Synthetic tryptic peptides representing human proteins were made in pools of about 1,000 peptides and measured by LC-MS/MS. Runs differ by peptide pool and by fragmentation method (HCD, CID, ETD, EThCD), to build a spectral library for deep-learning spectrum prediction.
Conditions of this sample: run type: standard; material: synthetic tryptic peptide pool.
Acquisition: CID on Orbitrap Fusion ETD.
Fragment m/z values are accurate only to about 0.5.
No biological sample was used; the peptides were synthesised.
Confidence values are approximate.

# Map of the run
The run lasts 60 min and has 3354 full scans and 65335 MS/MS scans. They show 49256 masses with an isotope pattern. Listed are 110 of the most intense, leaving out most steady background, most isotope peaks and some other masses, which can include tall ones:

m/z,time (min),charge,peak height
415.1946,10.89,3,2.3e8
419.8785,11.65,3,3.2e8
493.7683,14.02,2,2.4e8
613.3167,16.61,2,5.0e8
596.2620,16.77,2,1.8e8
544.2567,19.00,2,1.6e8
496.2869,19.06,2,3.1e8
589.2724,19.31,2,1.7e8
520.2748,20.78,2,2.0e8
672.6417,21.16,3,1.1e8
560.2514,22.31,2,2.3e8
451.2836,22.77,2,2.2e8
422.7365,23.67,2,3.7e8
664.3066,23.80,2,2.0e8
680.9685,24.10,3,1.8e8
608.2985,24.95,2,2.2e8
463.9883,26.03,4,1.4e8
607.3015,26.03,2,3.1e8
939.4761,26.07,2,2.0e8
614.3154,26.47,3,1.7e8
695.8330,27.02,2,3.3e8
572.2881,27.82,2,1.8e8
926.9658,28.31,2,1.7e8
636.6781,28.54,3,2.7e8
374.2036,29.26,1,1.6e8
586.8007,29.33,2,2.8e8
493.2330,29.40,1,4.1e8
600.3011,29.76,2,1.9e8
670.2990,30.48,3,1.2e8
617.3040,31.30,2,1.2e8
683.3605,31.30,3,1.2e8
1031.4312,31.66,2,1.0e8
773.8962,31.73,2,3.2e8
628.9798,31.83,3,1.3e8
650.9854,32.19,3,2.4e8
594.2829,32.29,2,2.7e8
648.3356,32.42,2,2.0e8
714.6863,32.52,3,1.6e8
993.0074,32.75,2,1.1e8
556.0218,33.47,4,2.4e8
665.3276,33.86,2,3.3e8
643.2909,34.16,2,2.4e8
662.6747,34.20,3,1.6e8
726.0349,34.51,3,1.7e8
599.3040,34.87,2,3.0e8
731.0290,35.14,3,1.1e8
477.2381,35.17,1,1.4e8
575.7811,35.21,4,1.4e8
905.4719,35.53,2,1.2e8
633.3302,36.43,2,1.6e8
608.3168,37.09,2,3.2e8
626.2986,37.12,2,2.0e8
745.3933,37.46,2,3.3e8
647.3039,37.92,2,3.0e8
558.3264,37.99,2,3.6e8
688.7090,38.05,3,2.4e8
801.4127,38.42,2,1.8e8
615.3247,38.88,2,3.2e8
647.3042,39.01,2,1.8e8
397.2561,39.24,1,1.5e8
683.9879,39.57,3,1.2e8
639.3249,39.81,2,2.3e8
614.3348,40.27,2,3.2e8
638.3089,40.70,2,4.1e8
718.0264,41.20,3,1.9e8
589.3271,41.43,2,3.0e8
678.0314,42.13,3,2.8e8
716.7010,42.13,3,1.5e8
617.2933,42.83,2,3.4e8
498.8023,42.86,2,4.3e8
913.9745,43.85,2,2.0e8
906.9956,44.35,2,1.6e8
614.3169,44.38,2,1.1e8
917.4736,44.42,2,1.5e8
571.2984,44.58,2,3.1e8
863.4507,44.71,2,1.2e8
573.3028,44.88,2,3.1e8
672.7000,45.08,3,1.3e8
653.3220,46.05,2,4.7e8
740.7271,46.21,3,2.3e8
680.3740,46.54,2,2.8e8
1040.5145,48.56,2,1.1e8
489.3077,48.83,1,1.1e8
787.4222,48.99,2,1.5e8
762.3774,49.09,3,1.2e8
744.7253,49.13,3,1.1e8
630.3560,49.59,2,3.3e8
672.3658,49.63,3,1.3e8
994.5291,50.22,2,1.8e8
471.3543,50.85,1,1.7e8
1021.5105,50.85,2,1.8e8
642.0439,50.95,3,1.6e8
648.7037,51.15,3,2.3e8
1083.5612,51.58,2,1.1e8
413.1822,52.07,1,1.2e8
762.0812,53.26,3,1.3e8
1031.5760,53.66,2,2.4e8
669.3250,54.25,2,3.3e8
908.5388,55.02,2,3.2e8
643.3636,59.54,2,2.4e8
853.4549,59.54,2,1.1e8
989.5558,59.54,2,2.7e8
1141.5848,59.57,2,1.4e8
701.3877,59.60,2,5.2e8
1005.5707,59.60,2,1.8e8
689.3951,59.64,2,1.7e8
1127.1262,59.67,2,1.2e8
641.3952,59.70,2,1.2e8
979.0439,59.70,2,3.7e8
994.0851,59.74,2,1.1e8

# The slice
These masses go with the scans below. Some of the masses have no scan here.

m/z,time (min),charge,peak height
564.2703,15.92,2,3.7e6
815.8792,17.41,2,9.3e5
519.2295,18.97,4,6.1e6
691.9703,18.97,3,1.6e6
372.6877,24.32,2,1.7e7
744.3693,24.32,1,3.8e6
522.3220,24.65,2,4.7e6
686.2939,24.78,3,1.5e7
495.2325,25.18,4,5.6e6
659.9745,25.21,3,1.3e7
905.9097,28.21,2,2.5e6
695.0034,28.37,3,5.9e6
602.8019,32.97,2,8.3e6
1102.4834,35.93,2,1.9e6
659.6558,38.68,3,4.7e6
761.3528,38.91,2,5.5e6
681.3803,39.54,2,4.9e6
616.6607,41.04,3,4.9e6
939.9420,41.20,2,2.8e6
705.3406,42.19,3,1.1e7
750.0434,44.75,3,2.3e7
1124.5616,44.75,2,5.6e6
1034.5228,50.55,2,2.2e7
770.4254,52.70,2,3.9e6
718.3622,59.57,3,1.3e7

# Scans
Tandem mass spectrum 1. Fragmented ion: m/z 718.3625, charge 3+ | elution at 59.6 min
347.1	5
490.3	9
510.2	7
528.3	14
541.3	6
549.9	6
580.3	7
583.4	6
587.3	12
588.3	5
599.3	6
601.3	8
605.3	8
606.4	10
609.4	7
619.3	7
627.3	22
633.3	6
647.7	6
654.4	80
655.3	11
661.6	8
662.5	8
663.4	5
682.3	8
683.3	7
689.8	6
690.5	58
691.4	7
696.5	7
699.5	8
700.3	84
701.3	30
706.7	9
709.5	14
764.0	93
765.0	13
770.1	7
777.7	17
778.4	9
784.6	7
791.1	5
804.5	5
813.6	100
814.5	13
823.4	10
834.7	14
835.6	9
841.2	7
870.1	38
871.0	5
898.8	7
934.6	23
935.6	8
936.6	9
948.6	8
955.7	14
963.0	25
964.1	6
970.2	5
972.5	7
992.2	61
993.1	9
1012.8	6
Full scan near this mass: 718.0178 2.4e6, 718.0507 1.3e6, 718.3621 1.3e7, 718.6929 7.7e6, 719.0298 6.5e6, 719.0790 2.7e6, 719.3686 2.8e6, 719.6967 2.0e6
Proposed peptide: GLDELVSDLLQEAHTDLER
Confidence in the match: 0.99
Interpreted peaks: y14(2+) = 813.6 | y13(2+) = 764.0 | y17(2+) = 992.2 | y15(2+) = 870.1 | y16(2+) = 934.6 | b6 = 627.3 | b5 or b10(2+) = 528.3 | y7-H2O = 823.4 | y10(2+) = 606.4 | y18(3+) = 699.5 | b5-H2O = 510.2 | b6-H2O = 609.4 | y5 = 633.3 | y9(2+) = 549.9

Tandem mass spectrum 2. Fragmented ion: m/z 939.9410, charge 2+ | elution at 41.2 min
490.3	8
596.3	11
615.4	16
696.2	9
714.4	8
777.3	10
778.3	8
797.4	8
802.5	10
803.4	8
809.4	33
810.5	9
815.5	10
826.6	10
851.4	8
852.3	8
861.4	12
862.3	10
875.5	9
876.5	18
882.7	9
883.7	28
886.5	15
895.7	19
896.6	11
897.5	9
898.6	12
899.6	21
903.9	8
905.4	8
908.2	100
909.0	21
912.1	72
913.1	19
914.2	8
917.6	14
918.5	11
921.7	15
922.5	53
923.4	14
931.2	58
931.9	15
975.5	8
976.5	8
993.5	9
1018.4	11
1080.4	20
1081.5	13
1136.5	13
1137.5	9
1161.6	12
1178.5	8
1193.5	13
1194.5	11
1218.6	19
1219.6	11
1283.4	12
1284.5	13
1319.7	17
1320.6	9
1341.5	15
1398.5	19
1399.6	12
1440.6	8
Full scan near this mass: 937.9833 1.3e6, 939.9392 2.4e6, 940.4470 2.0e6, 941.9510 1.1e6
Proposed peptide: LPNGVDFC(cam)DM(ox)VGNVVRA
Confidence in the match: 0.90
Interpreted peaks: prec-H2O(2+) = 931.2 | y16(2+) = 883.7 | y12 = 1398.5 | y6 = 615.4 | y10 = 1136.5 | y11 = 1283.4 | y12 13C = 1399.6 | y8 = 861.4 | b9 = 1018.4 | b6 = 596.3 | y10 13C = 1137.5 | y7 = 714.4 | y9 = 976.5

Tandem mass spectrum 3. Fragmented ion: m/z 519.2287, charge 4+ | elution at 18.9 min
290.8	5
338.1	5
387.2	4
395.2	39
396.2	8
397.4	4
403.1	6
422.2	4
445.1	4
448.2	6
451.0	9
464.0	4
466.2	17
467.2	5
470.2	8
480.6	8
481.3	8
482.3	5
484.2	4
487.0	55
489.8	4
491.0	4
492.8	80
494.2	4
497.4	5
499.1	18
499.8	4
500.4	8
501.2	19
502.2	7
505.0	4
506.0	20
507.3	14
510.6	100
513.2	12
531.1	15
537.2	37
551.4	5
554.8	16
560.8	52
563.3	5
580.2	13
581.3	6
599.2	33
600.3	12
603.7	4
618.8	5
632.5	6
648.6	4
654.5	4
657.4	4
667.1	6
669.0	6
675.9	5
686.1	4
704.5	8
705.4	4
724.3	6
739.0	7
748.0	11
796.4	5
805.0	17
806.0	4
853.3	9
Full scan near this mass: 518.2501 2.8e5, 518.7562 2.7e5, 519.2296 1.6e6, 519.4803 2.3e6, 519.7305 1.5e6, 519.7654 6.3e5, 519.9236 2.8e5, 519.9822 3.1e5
Proposed peptide: C(cam)PEPDARHGWGSGSNAGYR
Confidence in the match: 0.99
Interpreted peaks: b9(2+) = 510.6 | y14(3+) = 492.8 | b16(3+) = 560.8 | y3 = 395.2 | b15(3+) = 537.2 | b5 = 599.2 | b14(3+) = 499.1 | b15(2+) = 805.0 | y4 = 466.2 | y15(3+) or b15-H2O(3+) = 531.1 | y5 = 580.2 | b5 13C = 600.3 | b14(2+) = 748.0 | b12(3+) = 451.0 | b13(3+) = 470.2 | b13(2+) = 704.5 | y3 13C = 396.2 | y7 = 724.3 | y4 13C = 467.2 | y2 = 338.1 | b4 = 484.2 | b3 = 387.2

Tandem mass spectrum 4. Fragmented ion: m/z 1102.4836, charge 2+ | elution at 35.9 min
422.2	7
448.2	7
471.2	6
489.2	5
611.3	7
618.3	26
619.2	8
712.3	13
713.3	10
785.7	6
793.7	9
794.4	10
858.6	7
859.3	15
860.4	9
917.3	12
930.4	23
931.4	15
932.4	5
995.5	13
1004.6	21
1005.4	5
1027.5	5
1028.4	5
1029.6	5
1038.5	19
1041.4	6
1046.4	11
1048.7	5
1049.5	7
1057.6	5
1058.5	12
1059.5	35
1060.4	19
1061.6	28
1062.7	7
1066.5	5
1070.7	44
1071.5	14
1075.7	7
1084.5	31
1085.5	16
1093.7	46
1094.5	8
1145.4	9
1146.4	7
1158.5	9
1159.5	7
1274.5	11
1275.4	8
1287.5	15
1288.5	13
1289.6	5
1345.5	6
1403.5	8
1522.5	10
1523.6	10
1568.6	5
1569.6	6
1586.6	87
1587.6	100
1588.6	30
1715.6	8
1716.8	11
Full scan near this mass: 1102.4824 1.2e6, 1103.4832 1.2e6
Proposed peptide: PVYEEPSDEVEAM(ox)TYLC(cam)R
Confidence in the match: 0.99
Interpreted peaks: y13 13C = 1587.6 | y13 = 1586.6 | prec-H2O(2+) = 1093.7 | y8 = 1059.5 | b5 = 618.3 | y7 = 930.4 | y16(2+) = 1004.6 | y8 13C = 1060.4 | y6 = 859.3 | y7 13C = 931.4 | y10 = 1287.5 | y10 13C = 1288.5 | y5 = 712.3 | y16-H2O(2+) = 995.5 | b8 = 917.3 | b11 = 1274.5 | b9 = 1046.4 | y9 = 1158.5 | y13(2+) = 793.7 | b10 = 1145.4 | y6 13C = 860.4 | y14 = 1715.6 | b5 13C = 619.2 | b11 13C = 1275.4 | b10 13C = 1146.4 | y3 = 448.2 | y4 = 611.3 | y14(2+) = 858.6 | y9 13C = 1159.5 | y13-NH3 = 1569.6 | b12 = 1345.5 | b4-H2O = 471.2 | y8-H2O = 1041.4 | b4 = 489.2 | b9-H2O = 1028.4 | y13-H2O = 1568.6

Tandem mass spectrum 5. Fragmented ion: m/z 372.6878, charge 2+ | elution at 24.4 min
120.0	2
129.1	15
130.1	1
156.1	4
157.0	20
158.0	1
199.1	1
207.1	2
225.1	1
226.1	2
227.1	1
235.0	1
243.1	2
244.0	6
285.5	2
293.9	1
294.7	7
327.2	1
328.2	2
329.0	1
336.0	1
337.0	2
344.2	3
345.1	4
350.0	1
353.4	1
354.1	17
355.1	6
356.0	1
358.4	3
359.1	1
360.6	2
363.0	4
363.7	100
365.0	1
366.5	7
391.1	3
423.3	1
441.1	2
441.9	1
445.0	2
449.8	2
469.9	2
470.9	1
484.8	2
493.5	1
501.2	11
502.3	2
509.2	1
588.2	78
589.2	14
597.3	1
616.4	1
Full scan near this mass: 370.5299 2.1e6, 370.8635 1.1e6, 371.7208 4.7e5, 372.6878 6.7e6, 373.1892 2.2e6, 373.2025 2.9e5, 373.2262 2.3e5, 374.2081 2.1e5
Proposed peptide: GVSFPTH
Confidence in the match: 0.99
Interpreted peaks: prec-H2O(2+) = 363.7 | y5 = 588.2 | b2 = 157.0 | y3 = 354.1 | a2 = 129.1 | y4 = 501.2 | y5(2+) = 294.7 | b3 = 244.0 | y1 = 156.1 | b4 = 391.1 | y6(2+) = 344.2 | imm F = 120.0 | y4 13C = 502.3

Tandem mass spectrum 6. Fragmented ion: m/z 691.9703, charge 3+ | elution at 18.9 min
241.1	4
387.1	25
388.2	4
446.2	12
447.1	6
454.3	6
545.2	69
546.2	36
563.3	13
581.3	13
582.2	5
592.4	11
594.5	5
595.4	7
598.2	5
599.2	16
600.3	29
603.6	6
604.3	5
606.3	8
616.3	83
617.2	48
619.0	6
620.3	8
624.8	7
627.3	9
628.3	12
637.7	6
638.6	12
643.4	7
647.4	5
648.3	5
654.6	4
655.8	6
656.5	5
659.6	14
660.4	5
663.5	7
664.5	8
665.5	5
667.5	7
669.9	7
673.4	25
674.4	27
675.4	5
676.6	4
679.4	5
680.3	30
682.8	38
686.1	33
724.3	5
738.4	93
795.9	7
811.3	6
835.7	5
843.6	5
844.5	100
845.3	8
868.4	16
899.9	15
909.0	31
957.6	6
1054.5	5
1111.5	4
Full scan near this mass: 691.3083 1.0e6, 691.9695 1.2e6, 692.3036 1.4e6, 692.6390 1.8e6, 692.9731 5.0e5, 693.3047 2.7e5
Same neutral mass as scan 3, in a different charge state and at about the same time. Shared peaks include that scan's b3, b5 and y7.
Proposed peptide: C(cam)PEPDARHGWGSGSNAGYR
Confidence in the match: 0.99
Interpreted peaks: y16(2+) = 844.5 | y14(2+) = 738.4 | prec-H2O(3+) = 686.1 | y17(2+) = 909.0 | b3 = 387.1 | y9 = 868.4 | b5 = 599.2 | y17-H2O(2+) = 899.9 | b5-H2O = 581.3 | y5-NH3 or y16(3+) = 563.3 | y18(3+) = 638.6 | y12(2+) = 624.8 | y8 = 811.3 | y18(2+) = 957.6 | y10 = 1054.5 | y7 = 724.3 | b5-H2O 13C = 582.2 | b3 13C = 388.2 | y11 = 1111.5

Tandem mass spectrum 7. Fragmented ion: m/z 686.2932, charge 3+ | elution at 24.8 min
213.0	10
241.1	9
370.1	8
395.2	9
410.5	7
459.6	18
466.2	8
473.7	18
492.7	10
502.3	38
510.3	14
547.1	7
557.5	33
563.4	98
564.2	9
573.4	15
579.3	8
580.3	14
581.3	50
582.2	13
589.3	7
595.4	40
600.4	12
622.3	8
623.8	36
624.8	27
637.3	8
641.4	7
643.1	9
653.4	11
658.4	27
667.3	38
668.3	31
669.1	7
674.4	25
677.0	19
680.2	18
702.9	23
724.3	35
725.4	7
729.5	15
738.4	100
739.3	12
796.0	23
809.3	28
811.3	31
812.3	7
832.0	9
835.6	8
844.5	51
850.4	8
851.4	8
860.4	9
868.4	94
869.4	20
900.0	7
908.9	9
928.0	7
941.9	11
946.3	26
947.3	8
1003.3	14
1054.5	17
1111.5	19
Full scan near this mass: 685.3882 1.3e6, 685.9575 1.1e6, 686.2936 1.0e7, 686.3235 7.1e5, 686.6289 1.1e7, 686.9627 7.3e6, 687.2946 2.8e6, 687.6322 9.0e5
Compared with scan 3, the neutral mass is about 17.03 Da lighter. The peaks in common include scan 3's y3, y4, y5 and y7. Shifted by that mass, divided by the ion's charge: scan 3's b3 to 370.1, b9(2+) to 502.3.
Proposed peptide: C(pyrocam)PEPDARHGWGSGSNAGYR
Confidence in the match: 0.75
Other candidates: something unlisted (prob. 0.25)
Interpreted peaks: y14(2+) = 738.4 | y16(3+) = 563.4 | y9 = 868.4 | y16(2+) = 844.5 | b10(2+) = 595.4 | b9(2+) = 502.3 | y6 or b12(2+) = 667.3 | b11(2+) = 623.8 | y7 = 724.3 | y8 = 811.3 | b7 = 809.3 | b12-H2O(2+) = 658.4 | b8 = 946.3 | y15(2+) = 796.0 | y13(2+) = 702.9 | y9 13C = 869.4 | y11 = 1111.5 | b8(2+) = 473.7 | prec-H2O(3+) = 680.2 | y10 = 1054.5 | b9 = 1003.3 | y5 = 580.3 | b18(2+) = 941.9 | a2 = 213.0 | y17(2+) = 908.9 | b16(2+) = 832.0 | b2 = 241.1 | y3 = 395.2 | b17(2+) = 860.4 | y9-H2O = 850.4 | b3 = 370.1 | y4 = 466.2 | b8 13C = 947.3 | y7 13C = 725.4 | y11-H2O(2+) = 547.1 | y8 13C = 812.3 | y17-H2O(2+) = 900.0

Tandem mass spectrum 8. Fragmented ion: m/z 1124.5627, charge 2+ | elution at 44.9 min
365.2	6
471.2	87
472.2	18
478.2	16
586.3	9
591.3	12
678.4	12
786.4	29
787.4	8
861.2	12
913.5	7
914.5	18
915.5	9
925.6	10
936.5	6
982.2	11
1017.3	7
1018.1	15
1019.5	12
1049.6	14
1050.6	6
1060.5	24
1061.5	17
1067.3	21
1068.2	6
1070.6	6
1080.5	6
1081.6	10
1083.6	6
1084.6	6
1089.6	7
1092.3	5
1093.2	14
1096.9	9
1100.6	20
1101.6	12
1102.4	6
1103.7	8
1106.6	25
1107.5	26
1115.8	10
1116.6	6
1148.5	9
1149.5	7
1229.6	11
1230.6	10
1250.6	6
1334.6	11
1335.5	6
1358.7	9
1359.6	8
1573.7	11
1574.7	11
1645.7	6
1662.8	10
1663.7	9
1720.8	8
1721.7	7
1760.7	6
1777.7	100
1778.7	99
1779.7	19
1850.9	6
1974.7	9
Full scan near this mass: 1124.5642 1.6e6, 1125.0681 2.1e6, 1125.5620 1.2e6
Proposed peptide: DVAIEFSQEEWKSLDPVQK
Confidence in the match: 0.99
Interpreted peaks: b15 = 1777.7 | b15 13C = 1778.7 | y4 = 471.2 | y7 = 786.4 | y18(2+) = 1067.3 | y9 = 1100.6 | y4 13C = 472.2 | y8 = 914.5 | y9 13C = 1101.6 | y14(2+) = 861.2 | b9 = 1019.5 | b11 = 1334.6 | y16(2+) = 982.2 | y10 = 1229.6 | y13 = 1573.7 | y13 13C = 1574.7 | b14 = 1662.8 | prec-H2O(2+) = 1115.8 | y10 13C = 1230.6 | y15(2+) = 925.6 | y8 13C = 915.5 | b14 13C = 1663.7 | b10 = 1148.5 | y11 = 1358.7 | y5 = 586.3 | y11 13C = 1359.6 | y14 = 1720.8 | b10 13C = 1149.5 | y14 13C = 1721.7 | b11 13C = 1335.5 | b15-NH3 = 1760.7 | y9-NH3 = 1083.6 | b14-NH3 = 1645.7

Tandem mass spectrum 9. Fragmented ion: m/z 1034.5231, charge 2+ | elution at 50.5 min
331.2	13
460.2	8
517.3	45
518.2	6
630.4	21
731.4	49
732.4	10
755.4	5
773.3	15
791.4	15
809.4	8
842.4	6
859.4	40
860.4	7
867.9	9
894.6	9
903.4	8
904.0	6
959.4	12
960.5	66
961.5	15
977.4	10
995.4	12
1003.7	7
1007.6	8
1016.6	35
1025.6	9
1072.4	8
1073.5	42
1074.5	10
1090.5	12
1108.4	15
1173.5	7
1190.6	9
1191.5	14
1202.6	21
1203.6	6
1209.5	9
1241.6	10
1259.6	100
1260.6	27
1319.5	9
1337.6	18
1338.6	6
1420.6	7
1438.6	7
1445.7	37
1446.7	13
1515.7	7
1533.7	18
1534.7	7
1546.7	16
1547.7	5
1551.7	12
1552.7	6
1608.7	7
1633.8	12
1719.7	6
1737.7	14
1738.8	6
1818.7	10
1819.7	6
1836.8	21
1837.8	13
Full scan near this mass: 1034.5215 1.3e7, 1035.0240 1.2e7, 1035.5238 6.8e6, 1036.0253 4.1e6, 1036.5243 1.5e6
Proposed peptide: VYATSTWGELTQTLGEVGR
Confidence in the match: 0.99
Interpreted peaks: y12 = 1259.6 | y9 = 960.5 | y7 = 731.4 | y5 = 517.3 | y10 = 1073.5 | y8 = 859.4 | y13 = 1445.7 | y12 13C = 1260.6 | y6 = 630.4 | y11 = 1202.6 | b17 = 1836.8 | b14-H2O = 1533.7 | b12 = 1337.6 | y14 = 1546.7 | b7-H2O = 791.4 | b10 = 1108.4 | y9 13C = 961.5 | b16 = 1737.7 | b11-H2O = 1191.5 | y13 13C = 1446.7 | y3 = 331.2 | b17 13C = 1837.8 | y15 = 1633.8 | b10-H2O = 1090.5 | b9 = 995.4 | b14 = 1551.7 | y10 13C = 1074.5 | y12-H2O = 1241.6 | b9-H2O = 977.4 | y7 13C = 732.4 | b12-H2O = 1319.5 | y16(2+) = 867.9 | y17-H2O(2+) = 894.6 | b11 = 1209.5 | prec-H2O(2+) = 1025.6 | y17(2+) = 903.4 | y4 = 460.2 | b7 = 809.4 | y8 13C = 860.4 | b13 = 1438.6 | b13-H2O = 1420.6 | b15 = 1608.7 | b16 13C = 1738.8 | b12 13C = 1338.6 | y8-NH3 = 842.4 | y11 13C = 1203.6 | y5 13C = 518.2 | b16-H2O = 1719.7 | b14 13C = 1552.7 | y14 13C = 1547.7

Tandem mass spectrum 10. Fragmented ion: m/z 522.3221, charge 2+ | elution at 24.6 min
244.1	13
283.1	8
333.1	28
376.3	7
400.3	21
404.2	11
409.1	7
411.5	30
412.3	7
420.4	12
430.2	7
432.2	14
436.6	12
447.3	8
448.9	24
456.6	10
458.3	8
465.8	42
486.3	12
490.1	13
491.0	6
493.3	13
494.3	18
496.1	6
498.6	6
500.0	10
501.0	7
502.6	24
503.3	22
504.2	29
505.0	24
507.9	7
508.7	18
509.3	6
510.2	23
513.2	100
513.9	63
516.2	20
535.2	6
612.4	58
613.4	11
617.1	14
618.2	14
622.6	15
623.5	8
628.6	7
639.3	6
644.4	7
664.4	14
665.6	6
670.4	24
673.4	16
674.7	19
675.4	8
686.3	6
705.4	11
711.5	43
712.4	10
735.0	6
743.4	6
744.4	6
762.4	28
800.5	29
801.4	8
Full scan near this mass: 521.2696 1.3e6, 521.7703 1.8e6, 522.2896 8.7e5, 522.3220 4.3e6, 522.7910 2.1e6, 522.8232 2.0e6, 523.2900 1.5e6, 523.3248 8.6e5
Proposed peptide: FGQVVLRPK
Confidence in the match: 0.99
Interpreted peaks: y5 = 612.4 | y6 = 711.5 | b7 = 800.5 | b3 = 333.1 | y8(2+) = 448.9 | y3 = 400.3 | b4 = 432.2 | y2 = 244.1 | y7(2+) = 420.4 | y5 13C = 613.4 | y6 13C = 712.4 | b7 13C = 801.4 | b6 = 644.4

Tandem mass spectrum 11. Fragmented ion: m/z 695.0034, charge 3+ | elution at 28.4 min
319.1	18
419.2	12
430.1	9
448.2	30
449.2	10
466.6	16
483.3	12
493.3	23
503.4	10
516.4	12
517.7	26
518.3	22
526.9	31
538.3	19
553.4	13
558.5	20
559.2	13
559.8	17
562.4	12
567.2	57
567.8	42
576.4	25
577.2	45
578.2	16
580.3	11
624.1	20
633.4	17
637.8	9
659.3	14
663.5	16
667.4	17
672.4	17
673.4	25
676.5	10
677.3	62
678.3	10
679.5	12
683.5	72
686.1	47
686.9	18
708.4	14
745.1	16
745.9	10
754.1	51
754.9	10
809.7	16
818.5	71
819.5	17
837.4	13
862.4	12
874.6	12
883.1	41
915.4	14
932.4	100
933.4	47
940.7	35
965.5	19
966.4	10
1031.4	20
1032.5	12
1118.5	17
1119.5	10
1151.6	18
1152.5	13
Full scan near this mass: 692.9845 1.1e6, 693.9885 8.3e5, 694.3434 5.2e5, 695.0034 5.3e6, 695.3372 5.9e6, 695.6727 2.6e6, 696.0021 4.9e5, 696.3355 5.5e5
Proposed peptide: HELLSQEQSVNQLEEDGK
Confidence in the match: 0.99
Interpreted peaks: y8 = 932.4 | b14(2+) = 818.5 | b10-H2O(2+) = 567.2 | b13(2+) = 754.1 | y8 13C = 933.4 | y5 = 577.2 | b15(2+) = 883.1 | b16(2+) = 940.7 | b9(2+) = 526.9 | y4 = 448.2 | b10(2+) = 576.4 | b4 = 493.3 | y9 = 1031.4 | b8 = 965.5 | y3 = 319.1 | b10 = 1151.6 | y10 = 1118.5 | b11(2+) = 633.4 | y10(2+) = 559.8 | y8(2+) = 466.6 | y5 13C = 578.2 | b6 = 708.4 | y8-NH3 = 915.4 | b7 = 837.4 | b10 13C = 1152.5 | y9(2+) = 516.4 | b7(2+) = 419.2 | b8(2+) = 483.3 | y9 13C = 1032.5 | b5 = 580.3 | y4 13C = 449.2 | y10 13C = 1119.5 | b8 13C = 966.4 | y4-H2O = 430.1

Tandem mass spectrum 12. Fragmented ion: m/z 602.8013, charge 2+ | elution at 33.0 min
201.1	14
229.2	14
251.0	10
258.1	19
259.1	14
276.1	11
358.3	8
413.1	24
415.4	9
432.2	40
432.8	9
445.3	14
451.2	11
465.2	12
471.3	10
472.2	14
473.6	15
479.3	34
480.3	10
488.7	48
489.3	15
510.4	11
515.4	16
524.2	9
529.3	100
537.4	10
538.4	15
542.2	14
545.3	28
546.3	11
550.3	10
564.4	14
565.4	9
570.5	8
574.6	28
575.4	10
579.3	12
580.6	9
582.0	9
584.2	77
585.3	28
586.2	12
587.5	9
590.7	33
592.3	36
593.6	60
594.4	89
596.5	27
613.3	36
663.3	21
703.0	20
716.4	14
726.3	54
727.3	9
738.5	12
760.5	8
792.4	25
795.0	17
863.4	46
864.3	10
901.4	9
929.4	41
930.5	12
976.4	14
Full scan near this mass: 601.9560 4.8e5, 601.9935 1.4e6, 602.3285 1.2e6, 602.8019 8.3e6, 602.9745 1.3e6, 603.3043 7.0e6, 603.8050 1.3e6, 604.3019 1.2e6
Proposed peptide: DILHLAEHQE
Confidence in the match: 0.99
Interpreted peaks: b9(2+) = 529.3 | prec-H2O(2+) = 593.6 | y6 = 726.3 | y8(2+) = 488.7 | y7 = 863.4 | b8 = 929.4 | y7(2+) = 432.2 | y5 = 613.3 | b5 = 592.3 | b4 = 479.3 | y9(2+) = 545.3 | b7 = 792.4 | y3 = 413.1 | b6 = 663.3 | y2-H2O = 258.1 | y8 = 976.4 | a2 = 201.1 | b2 = 229.2 | y4 = 542.2 | b8 13C = 930.5 | a4 = 451.2 | y2 = 276.1 | y7 13C = 864.3 | b4 13C = 480.3 | y6 13C = 727.3

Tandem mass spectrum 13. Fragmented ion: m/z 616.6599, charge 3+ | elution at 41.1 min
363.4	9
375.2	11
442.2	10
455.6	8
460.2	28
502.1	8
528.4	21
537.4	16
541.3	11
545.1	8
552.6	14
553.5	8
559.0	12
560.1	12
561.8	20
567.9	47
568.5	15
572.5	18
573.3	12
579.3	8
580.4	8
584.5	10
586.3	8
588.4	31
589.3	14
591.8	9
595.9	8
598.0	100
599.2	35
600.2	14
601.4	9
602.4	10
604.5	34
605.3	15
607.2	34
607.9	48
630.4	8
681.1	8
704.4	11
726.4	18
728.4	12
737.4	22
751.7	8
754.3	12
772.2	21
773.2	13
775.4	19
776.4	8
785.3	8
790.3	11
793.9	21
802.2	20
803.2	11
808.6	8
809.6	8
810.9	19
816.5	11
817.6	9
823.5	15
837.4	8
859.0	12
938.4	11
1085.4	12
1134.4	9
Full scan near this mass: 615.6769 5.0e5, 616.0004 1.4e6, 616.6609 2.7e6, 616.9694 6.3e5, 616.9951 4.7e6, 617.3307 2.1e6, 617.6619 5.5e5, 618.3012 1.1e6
Proposed peptide: HLIFSQPSYADTLISR
Confidence in the match: 0.99
Interpreted peaks: b13(2+) = 737.4 | b9-H2O(2+) = 528.4 | b14(2+) = 793.9 | y10(2+) = 561.8 | y7 = 775.4 | b6 = 726.4 | b9(2+) = 537.4 | b7 = 823.5 | y5 = 589.3 | b13-H2O(2+) = 728.4 | y8 = 938.4 | y6 = 704.4 | y3 = 375.2 | b12(2+) = 681.1 | y7 13C = 776.4 | b15(2+) = 837.4 | b11(2+) = 630.4

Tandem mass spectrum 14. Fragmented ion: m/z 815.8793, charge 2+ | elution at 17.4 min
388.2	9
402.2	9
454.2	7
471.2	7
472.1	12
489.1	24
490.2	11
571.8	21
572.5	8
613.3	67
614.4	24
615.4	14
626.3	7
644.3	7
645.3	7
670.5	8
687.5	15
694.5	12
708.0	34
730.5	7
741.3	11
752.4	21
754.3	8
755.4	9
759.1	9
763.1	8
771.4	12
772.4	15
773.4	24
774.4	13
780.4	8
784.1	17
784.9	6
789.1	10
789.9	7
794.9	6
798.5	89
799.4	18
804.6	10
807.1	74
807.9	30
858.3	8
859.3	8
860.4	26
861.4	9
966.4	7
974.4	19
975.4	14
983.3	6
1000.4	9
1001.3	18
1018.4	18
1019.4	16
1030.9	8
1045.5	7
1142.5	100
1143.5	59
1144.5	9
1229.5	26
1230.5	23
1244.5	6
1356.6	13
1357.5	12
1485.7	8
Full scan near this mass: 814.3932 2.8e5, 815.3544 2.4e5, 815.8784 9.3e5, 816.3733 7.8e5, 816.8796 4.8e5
Proposed peptide: DTGQSPANSC(cam)PQIQK
Confidence in the match: 0.99
Interpreted peaks: y10 = 1142.5 | prec-H2O(2+) = 807.1 | y5 = 613.3 | y10 13C = 1143.5 | y13(2+) = 708.0 | y7 = 860.4 | y11 = 1229.5 | y5 13C = 614.4 | b5 = 489.1 | y6 = 773.4 | y11 13C = 1230.5 | y10(2+) = 571.8 | y8 = 974.4 | b10 = 1018.4 | b10-NH3 = 1001.3 | y8 13C = 975.4 | y6 13C = 774.4 | b13 = 1356.6 | b8 = 771.4 | b13 13C = 1357.5 | b5-NH3 = 472.1 | b10-H2O = 1000.4 | y6-H2O = 755.4 | y7 13C = 861.4 | b4 = 402.2 | y3 = 388.2 | b9 = 858.3 | b8-NH3 = 754.3 | b5-H2O = 471.2 | y9 = 1045.5

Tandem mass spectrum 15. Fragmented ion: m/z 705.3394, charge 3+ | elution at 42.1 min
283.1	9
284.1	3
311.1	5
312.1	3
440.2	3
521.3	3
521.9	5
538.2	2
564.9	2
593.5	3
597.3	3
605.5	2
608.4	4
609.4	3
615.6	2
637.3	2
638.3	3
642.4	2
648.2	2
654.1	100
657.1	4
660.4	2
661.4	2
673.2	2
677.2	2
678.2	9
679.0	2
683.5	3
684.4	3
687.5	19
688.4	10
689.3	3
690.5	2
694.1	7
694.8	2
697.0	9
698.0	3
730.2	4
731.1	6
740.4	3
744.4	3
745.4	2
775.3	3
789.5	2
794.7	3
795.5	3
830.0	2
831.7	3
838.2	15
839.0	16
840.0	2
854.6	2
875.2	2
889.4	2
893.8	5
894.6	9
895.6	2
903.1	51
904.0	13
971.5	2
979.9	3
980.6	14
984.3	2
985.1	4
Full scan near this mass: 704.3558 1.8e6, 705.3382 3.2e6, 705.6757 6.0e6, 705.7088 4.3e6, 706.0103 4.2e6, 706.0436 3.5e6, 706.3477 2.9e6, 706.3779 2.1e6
Proposed peptide: FYESENESSPSIFSIHLK
Confidence in the match: 0.90
Interpreted peaks: y15(2+) = 838.2 | a2 = 283.1 | b2 = 311.1 | y11(2+) = 608.4 | b3 = 440.2 | y6 = 744.4 | y5 = 597.3 | y9(2+) = 521.3

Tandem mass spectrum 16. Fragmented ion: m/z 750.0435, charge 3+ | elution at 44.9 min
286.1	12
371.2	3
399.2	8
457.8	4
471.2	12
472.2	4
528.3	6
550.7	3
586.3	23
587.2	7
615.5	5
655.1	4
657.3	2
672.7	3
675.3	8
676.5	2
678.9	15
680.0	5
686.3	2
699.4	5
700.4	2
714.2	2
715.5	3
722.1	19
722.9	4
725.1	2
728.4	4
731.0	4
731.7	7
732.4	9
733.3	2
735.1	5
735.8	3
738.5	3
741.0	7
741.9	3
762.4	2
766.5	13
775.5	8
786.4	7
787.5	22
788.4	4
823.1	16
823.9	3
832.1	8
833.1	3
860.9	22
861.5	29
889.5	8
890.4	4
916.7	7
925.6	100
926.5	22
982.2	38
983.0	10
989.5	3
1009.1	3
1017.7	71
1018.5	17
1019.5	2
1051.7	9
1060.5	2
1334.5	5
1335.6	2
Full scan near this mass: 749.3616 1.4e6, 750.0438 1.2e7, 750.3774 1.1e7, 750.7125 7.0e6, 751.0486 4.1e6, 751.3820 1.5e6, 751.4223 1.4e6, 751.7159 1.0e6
Same neutral mass as scan 8, in a different charge state and at about the same time. The peaks in common include that scan's b11, y4, y5, y7, y14(2+), y15(2+) and y16(2+).
Proposed peptide: DVAIEFSQEEWKSLDPVQK
Confidence in the match: 0.99
Interpreted peaks: y15(2+) = 925.6 | y17(2+) = 1017.7 | y16(2+) = 982.2 | y5 = 586.3 | y13(2+) = 787.5 | y14(2+) = 860.9 | b14-H2O(2+) = 823.1 | y17(3+) = 678.9 | b13-H2O(2+) = 766.5 | y4 = 471.2 | b3 = 286.1 | b18(2+) = 1051.7 | b14(2+) = 832.1 | b6 = 675.3 | b15(2+) = 889.5 | b13(2+) = 775.5 | b4 = 399.2 | y5 13C = 587.2 | y7 = 786.4 | b12(2+) = 731.7 | b5 = 528.3 | y6 = 699.4 | y10(2+) = 615.5 | b11 = 1334.5 | y8(2+) = 457.8 | y4 13C = 472.2 | y9(2+) = 550.7 | a4 = 371.2 | b6-H2O = 657.3 | y6 13C = 700.4 | b6 13C = 676.5 | b7 = 762.4 | b11 13C = 1335.6

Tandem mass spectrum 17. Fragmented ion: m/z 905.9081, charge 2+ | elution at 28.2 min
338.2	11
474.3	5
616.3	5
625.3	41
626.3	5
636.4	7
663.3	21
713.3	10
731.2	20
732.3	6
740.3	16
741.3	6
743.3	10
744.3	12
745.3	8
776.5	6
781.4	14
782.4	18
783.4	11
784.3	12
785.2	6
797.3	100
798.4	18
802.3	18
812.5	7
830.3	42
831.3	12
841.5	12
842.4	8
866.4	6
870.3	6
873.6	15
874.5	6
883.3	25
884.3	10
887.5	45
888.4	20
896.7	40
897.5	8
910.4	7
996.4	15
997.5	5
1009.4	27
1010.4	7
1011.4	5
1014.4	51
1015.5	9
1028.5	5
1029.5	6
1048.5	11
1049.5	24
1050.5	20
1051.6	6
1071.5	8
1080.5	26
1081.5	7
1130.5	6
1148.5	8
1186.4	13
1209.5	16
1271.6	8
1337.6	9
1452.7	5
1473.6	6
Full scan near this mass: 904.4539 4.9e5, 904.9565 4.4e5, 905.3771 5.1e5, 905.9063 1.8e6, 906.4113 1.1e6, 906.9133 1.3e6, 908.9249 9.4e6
Proposed peptide: TQEDQEAVLGDGTEYR
Confidence in the match: 0.99
Interpreted peaks: y7 = 797.3 | b9 = 1014.4 | y5 = 625.3 | prec-H2O(2+) = 896.7 | y9 = 1009.4 | y10 = 1080.5 | b8-H2O = 883.3 | b6 = 731.2 | y14-H2O(2+) = 782.4 | b7 = 802.3 | y7 13C = 798.4 | y6 = 740.3 | y11 = 1209.5 | b9-H2O = 996.4 | b11 = 1186.4 | b7-H2O = 784.3 | y2 = 338.2 | b6-H2O = 713.3 | b9 13C = 1015.5 | y12 = 1337.6 | b10 = 1071.5 | y9 13C = 1010.4 | y8 = 910.4 | y10 13C = 1081.5 | y6 13C = 741.3 | b6 13C = 732.3 | b14 = 1473.6 | b4 = 474.3 | y13 = 1452.7 | y5 13C = 626.3

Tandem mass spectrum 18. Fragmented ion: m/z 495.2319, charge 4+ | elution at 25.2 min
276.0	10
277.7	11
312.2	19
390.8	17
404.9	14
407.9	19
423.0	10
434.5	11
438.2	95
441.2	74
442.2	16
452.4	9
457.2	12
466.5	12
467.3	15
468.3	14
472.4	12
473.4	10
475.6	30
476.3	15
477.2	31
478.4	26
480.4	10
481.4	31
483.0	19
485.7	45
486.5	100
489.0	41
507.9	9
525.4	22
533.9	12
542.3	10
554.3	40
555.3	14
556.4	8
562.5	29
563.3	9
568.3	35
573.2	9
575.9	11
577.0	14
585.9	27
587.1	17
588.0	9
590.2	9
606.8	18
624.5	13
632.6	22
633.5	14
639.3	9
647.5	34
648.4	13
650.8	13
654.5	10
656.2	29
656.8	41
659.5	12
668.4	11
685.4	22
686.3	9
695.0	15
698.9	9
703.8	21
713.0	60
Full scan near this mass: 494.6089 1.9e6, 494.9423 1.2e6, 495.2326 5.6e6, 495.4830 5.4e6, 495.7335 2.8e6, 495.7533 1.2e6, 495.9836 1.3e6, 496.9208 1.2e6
Proposed peptide: DEC(cam)GKAFSQSSNLIEHR
Confidence in the match: 0.99
Interpreted peaks: y3 = 441.2 | b13(2+) = 713.0 | y4 = 554.3 | b12(2+) = 656.2 | y10(2+) = 585.9 | y2 = 312.2 | y3 13C = 442.2 | y12(2+) = 695.0 | y4 13C = 555.3 | b7(2+) or b3 = 404.9 | y11(2+) = 659.5 | y9(2+) = 542.3

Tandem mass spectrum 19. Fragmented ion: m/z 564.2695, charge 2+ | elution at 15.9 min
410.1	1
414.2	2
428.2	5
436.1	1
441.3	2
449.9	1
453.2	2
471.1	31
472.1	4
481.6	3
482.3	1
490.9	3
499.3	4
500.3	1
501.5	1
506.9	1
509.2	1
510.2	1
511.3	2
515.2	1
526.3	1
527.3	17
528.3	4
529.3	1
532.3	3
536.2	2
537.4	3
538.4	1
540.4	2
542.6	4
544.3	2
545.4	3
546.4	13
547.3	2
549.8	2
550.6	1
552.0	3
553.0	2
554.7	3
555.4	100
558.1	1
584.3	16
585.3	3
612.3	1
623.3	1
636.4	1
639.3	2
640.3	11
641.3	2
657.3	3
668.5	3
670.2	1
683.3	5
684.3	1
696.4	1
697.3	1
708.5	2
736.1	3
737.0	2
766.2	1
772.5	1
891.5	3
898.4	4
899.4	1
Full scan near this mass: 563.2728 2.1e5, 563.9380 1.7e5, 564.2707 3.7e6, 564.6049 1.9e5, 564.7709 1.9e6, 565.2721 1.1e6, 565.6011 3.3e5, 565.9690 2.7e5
Proposed peptide: QTSQVIGHEE
Confidence in the match: 0.99
Interpreted peaks: prec-H2O(2+) = 555.4 | y4 = 471.1 | b5-NH3 = 527.3 | y5 = 584.3 | b6-NH3 = 640.3 | y6 = 683.3 | b4-NH3 = 428.2 | y8 = 898.4 | y4 13C = 472.1 | b5-NH3 13C = 528.3 | b6 = 657.3 | y5 13C = 585.3 | b6-H2O = 639.3 | b5 = 544.3 | b6-NH3 13C = 641.3 | y6 13C = 684.3 | y8 13C = 899.4

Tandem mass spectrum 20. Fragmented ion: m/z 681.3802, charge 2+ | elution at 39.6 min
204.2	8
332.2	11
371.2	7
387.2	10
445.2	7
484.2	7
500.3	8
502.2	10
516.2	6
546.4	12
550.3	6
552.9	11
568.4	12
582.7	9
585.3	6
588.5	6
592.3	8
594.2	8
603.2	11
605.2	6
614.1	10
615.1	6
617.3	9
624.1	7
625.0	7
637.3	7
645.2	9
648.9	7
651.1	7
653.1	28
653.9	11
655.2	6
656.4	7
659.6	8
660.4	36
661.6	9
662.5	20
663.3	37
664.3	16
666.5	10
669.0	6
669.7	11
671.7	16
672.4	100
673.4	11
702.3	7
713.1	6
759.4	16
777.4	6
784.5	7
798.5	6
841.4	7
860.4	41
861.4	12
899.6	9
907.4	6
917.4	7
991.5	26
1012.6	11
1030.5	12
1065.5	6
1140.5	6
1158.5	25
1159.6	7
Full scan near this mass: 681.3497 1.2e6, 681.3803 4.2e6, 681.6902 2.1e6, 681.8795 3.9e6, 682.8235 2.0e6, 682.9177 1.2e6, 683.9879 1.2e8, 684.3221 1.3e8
Proposed peptide: GSILMTVNTLQGK
Confidence in the match: 0.99
Interpreted peaks: prec-H2O(2+) = 672.4 | y8 = 860.4 | y6 = 660.4 | y12(2+) = 653.1 | y9 = 991.5 | b11 = 1158.5 | y7 = 759.4 | y5 = 546.4 | b10 = 1030.5 | y8 13C = 861.4 | b10-H2O = 1012.6 | y10(2+) = 552.9 | b6 = 603.2 | y3 = 332.2 | b5 = 502.2 | y2 = 204.2 | y4 = 445.2 | b7 = 702.3 | b11 13C = 1159.6 | b4 = 371.2 | b5-H2O = 484.2 | b9 = 917.4 | b8-H2O = 798.5 | b6-H2O = 585.3 | b11-H2O = 1140.5

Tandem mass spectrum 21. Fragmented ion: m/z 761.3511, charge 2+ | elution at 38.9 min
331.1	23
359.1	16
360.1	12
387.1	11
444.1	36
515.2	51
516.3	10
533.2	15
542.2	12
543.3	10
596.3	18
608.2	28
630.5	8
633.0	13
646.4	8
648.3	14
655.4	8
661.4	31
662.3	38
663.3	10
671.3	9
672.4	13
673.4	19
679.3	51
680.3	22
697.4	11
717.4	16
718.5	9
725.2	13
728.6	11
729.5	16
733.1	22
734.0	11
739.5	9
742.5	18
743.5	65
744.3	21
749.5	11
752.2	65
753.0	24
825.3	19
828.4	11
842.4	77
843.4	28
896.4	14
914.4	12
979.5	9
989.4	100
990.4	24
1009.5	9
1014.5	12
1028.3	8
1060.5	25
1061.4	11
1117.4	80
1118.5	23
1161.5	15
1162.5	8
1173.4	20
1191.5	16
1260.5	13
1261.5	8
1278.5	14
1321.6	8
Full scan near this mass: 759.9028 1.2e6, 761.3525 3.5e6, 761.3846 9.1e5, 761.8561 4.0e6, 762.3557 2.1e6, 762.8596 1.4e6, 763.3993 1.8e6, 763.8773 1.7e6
Proposed peptide: EAGFGAFYANYSPK
Confidence in the match: 0.90
Interpreted peaks: y8 = 989.4 | y10 = 1117.4 | y7 = 842.4 | prec-H2O(2+) = 752.2 | b6-H2O = 515.2 | y6 = 679.3 | b7-H2O or y6-NH3 = 662.3 | b5-H2O = 444.1 | y12(2+) = 661.4 | y5 = 608.2 | y9 = 1060.5 | y8 13C = 990.4 | y3 = 331.1 | y10 13C = 1118.5 | b11-H2O = 1173.4 | b8-H2O = 825.3 | b11 = 1191.5 | b6 = 533.2 | b9-H2O = 896.4 | b12 = 1278.5 | b12-H2O = 1260.5 | b9 = 914.4 | b4-H2O = 387.1 | y9 13C = 1061.4 | b6-H2O 13C = 516.3 | y12 = 1321.6 | b10 = 1028.3

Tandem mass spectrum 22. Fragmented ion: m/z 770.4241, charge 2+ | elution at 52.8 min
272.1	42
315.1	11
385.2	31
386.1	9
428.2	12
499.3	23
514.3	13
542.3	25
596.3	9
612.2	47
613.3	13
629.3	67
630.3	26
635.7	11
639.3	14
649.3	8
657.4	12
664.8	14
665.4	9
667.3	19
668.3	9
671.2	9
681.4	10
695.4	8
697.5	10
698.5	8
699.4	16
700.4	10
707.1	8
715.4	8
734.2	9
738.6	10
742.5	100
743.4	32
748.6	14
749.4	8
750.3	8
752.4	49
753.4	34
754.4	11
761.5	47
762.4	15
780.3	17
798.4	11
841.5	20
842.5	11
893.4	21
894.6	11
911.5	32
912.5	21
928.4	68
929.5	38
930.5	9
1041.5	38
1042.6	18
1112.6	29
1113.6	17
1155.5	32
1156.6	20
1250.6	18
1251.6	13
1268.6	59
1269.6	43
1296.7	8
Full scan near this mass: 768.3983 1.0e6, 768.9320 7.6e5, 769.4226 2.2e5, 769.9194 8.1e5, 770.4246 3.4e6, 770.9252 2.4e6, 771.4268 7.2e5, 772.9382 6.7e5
Proposed peptide: DQALAISVLDELPR
Confidence in the match: 0.99
Interpreted peaks: y6 = 742.5 | y8 = 928.4 | y5 = 629.3 | b12 = 1268.6 | b6 = 612.2 | prec-H2O(2+) = 761.5 | b12 13C = 1269.6 | y2 = 272.1 | y8 13C = 929.5 | y9 = 1041.5 | b11 = 1155.5 | y6 13C = 743.4 | b9 = 911.5 | y3 = 385.2 | y10 = 1112.6 | y5 13C = 630.3 | b5 = 499.3 | b9-H2O = 893.4 | b9 13C = 912.5 | y7 = 841.5 | b11 13C = 1156.6 | b12-H2O = 1250.6 | y9 13C = 1042.6 | b8-H2O = 780.3 | y10 13C = 1113.6 | b7 = 699.4 | b6 13C = 613.3 | y4 = 514.3 | b4 = 428.2 | b3 = 315.1 | y7 13C = 842.5 | b9-H2O 13C = 894.6 | b8 = 798.4 | b7-H2O = 681.4 | y3 13C = 386.1 | y12 = 1296.7

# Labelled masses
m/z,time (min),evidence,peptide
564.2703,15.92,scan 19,QTSQVIGHEE
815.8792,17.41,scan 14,DTGQSPANSC(cam)PQIQK
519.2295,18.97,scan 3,C(cam)PEPDARHGWGSGSNAGYR
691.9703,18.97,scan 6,C(cam)PEPDARHGWGSGSNAGYR
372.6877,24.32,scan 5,GVSFPTH
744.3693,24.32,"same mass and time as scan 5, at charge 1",GVSFPTH
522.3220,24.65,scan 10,FGQVVLRPK
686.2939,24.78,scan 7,C(pyrocam)PEPDARHGWGSGSNAGYR (uncertain)
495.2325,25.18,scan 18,DEC(cam)GKAFSQSSNLIEHR
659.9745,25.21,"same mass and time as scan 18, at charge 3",DEC(cam)GKAFSQSSNLIEHR
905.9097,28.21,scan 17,TQEDQEAVLGDGTEYR
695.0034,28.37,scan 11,HELLSQEQSVNQLEEDGK
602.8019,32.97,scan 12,DILHLAEHQE
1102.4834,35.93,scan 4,PVYEEPSDEVEAM(ox)TYLC(cam)R
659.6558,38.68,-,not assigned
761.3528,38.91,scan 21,EAGFGAFYANYSPK
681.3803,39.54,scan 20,GSILMTVNTLQGK
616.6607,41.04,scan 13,HLIFSQPSYADTLISR
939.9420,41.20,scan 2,LPNGVDFC(cam)DM(ox)VGNVVRA
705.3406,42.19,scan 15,FYESENESSPSIFSIHLK
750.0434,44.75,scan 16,DVAIEFSQEEWKSLDPVQK
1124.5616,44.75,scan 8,DVAIEFSQEEWKSLDPVQK
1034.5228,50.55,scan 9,VYATSTWGELTQTLGEVGR
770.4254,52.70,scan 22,DQALAISVLDELPR
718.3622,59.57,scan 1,GLDELVSDLLQEAHTDLER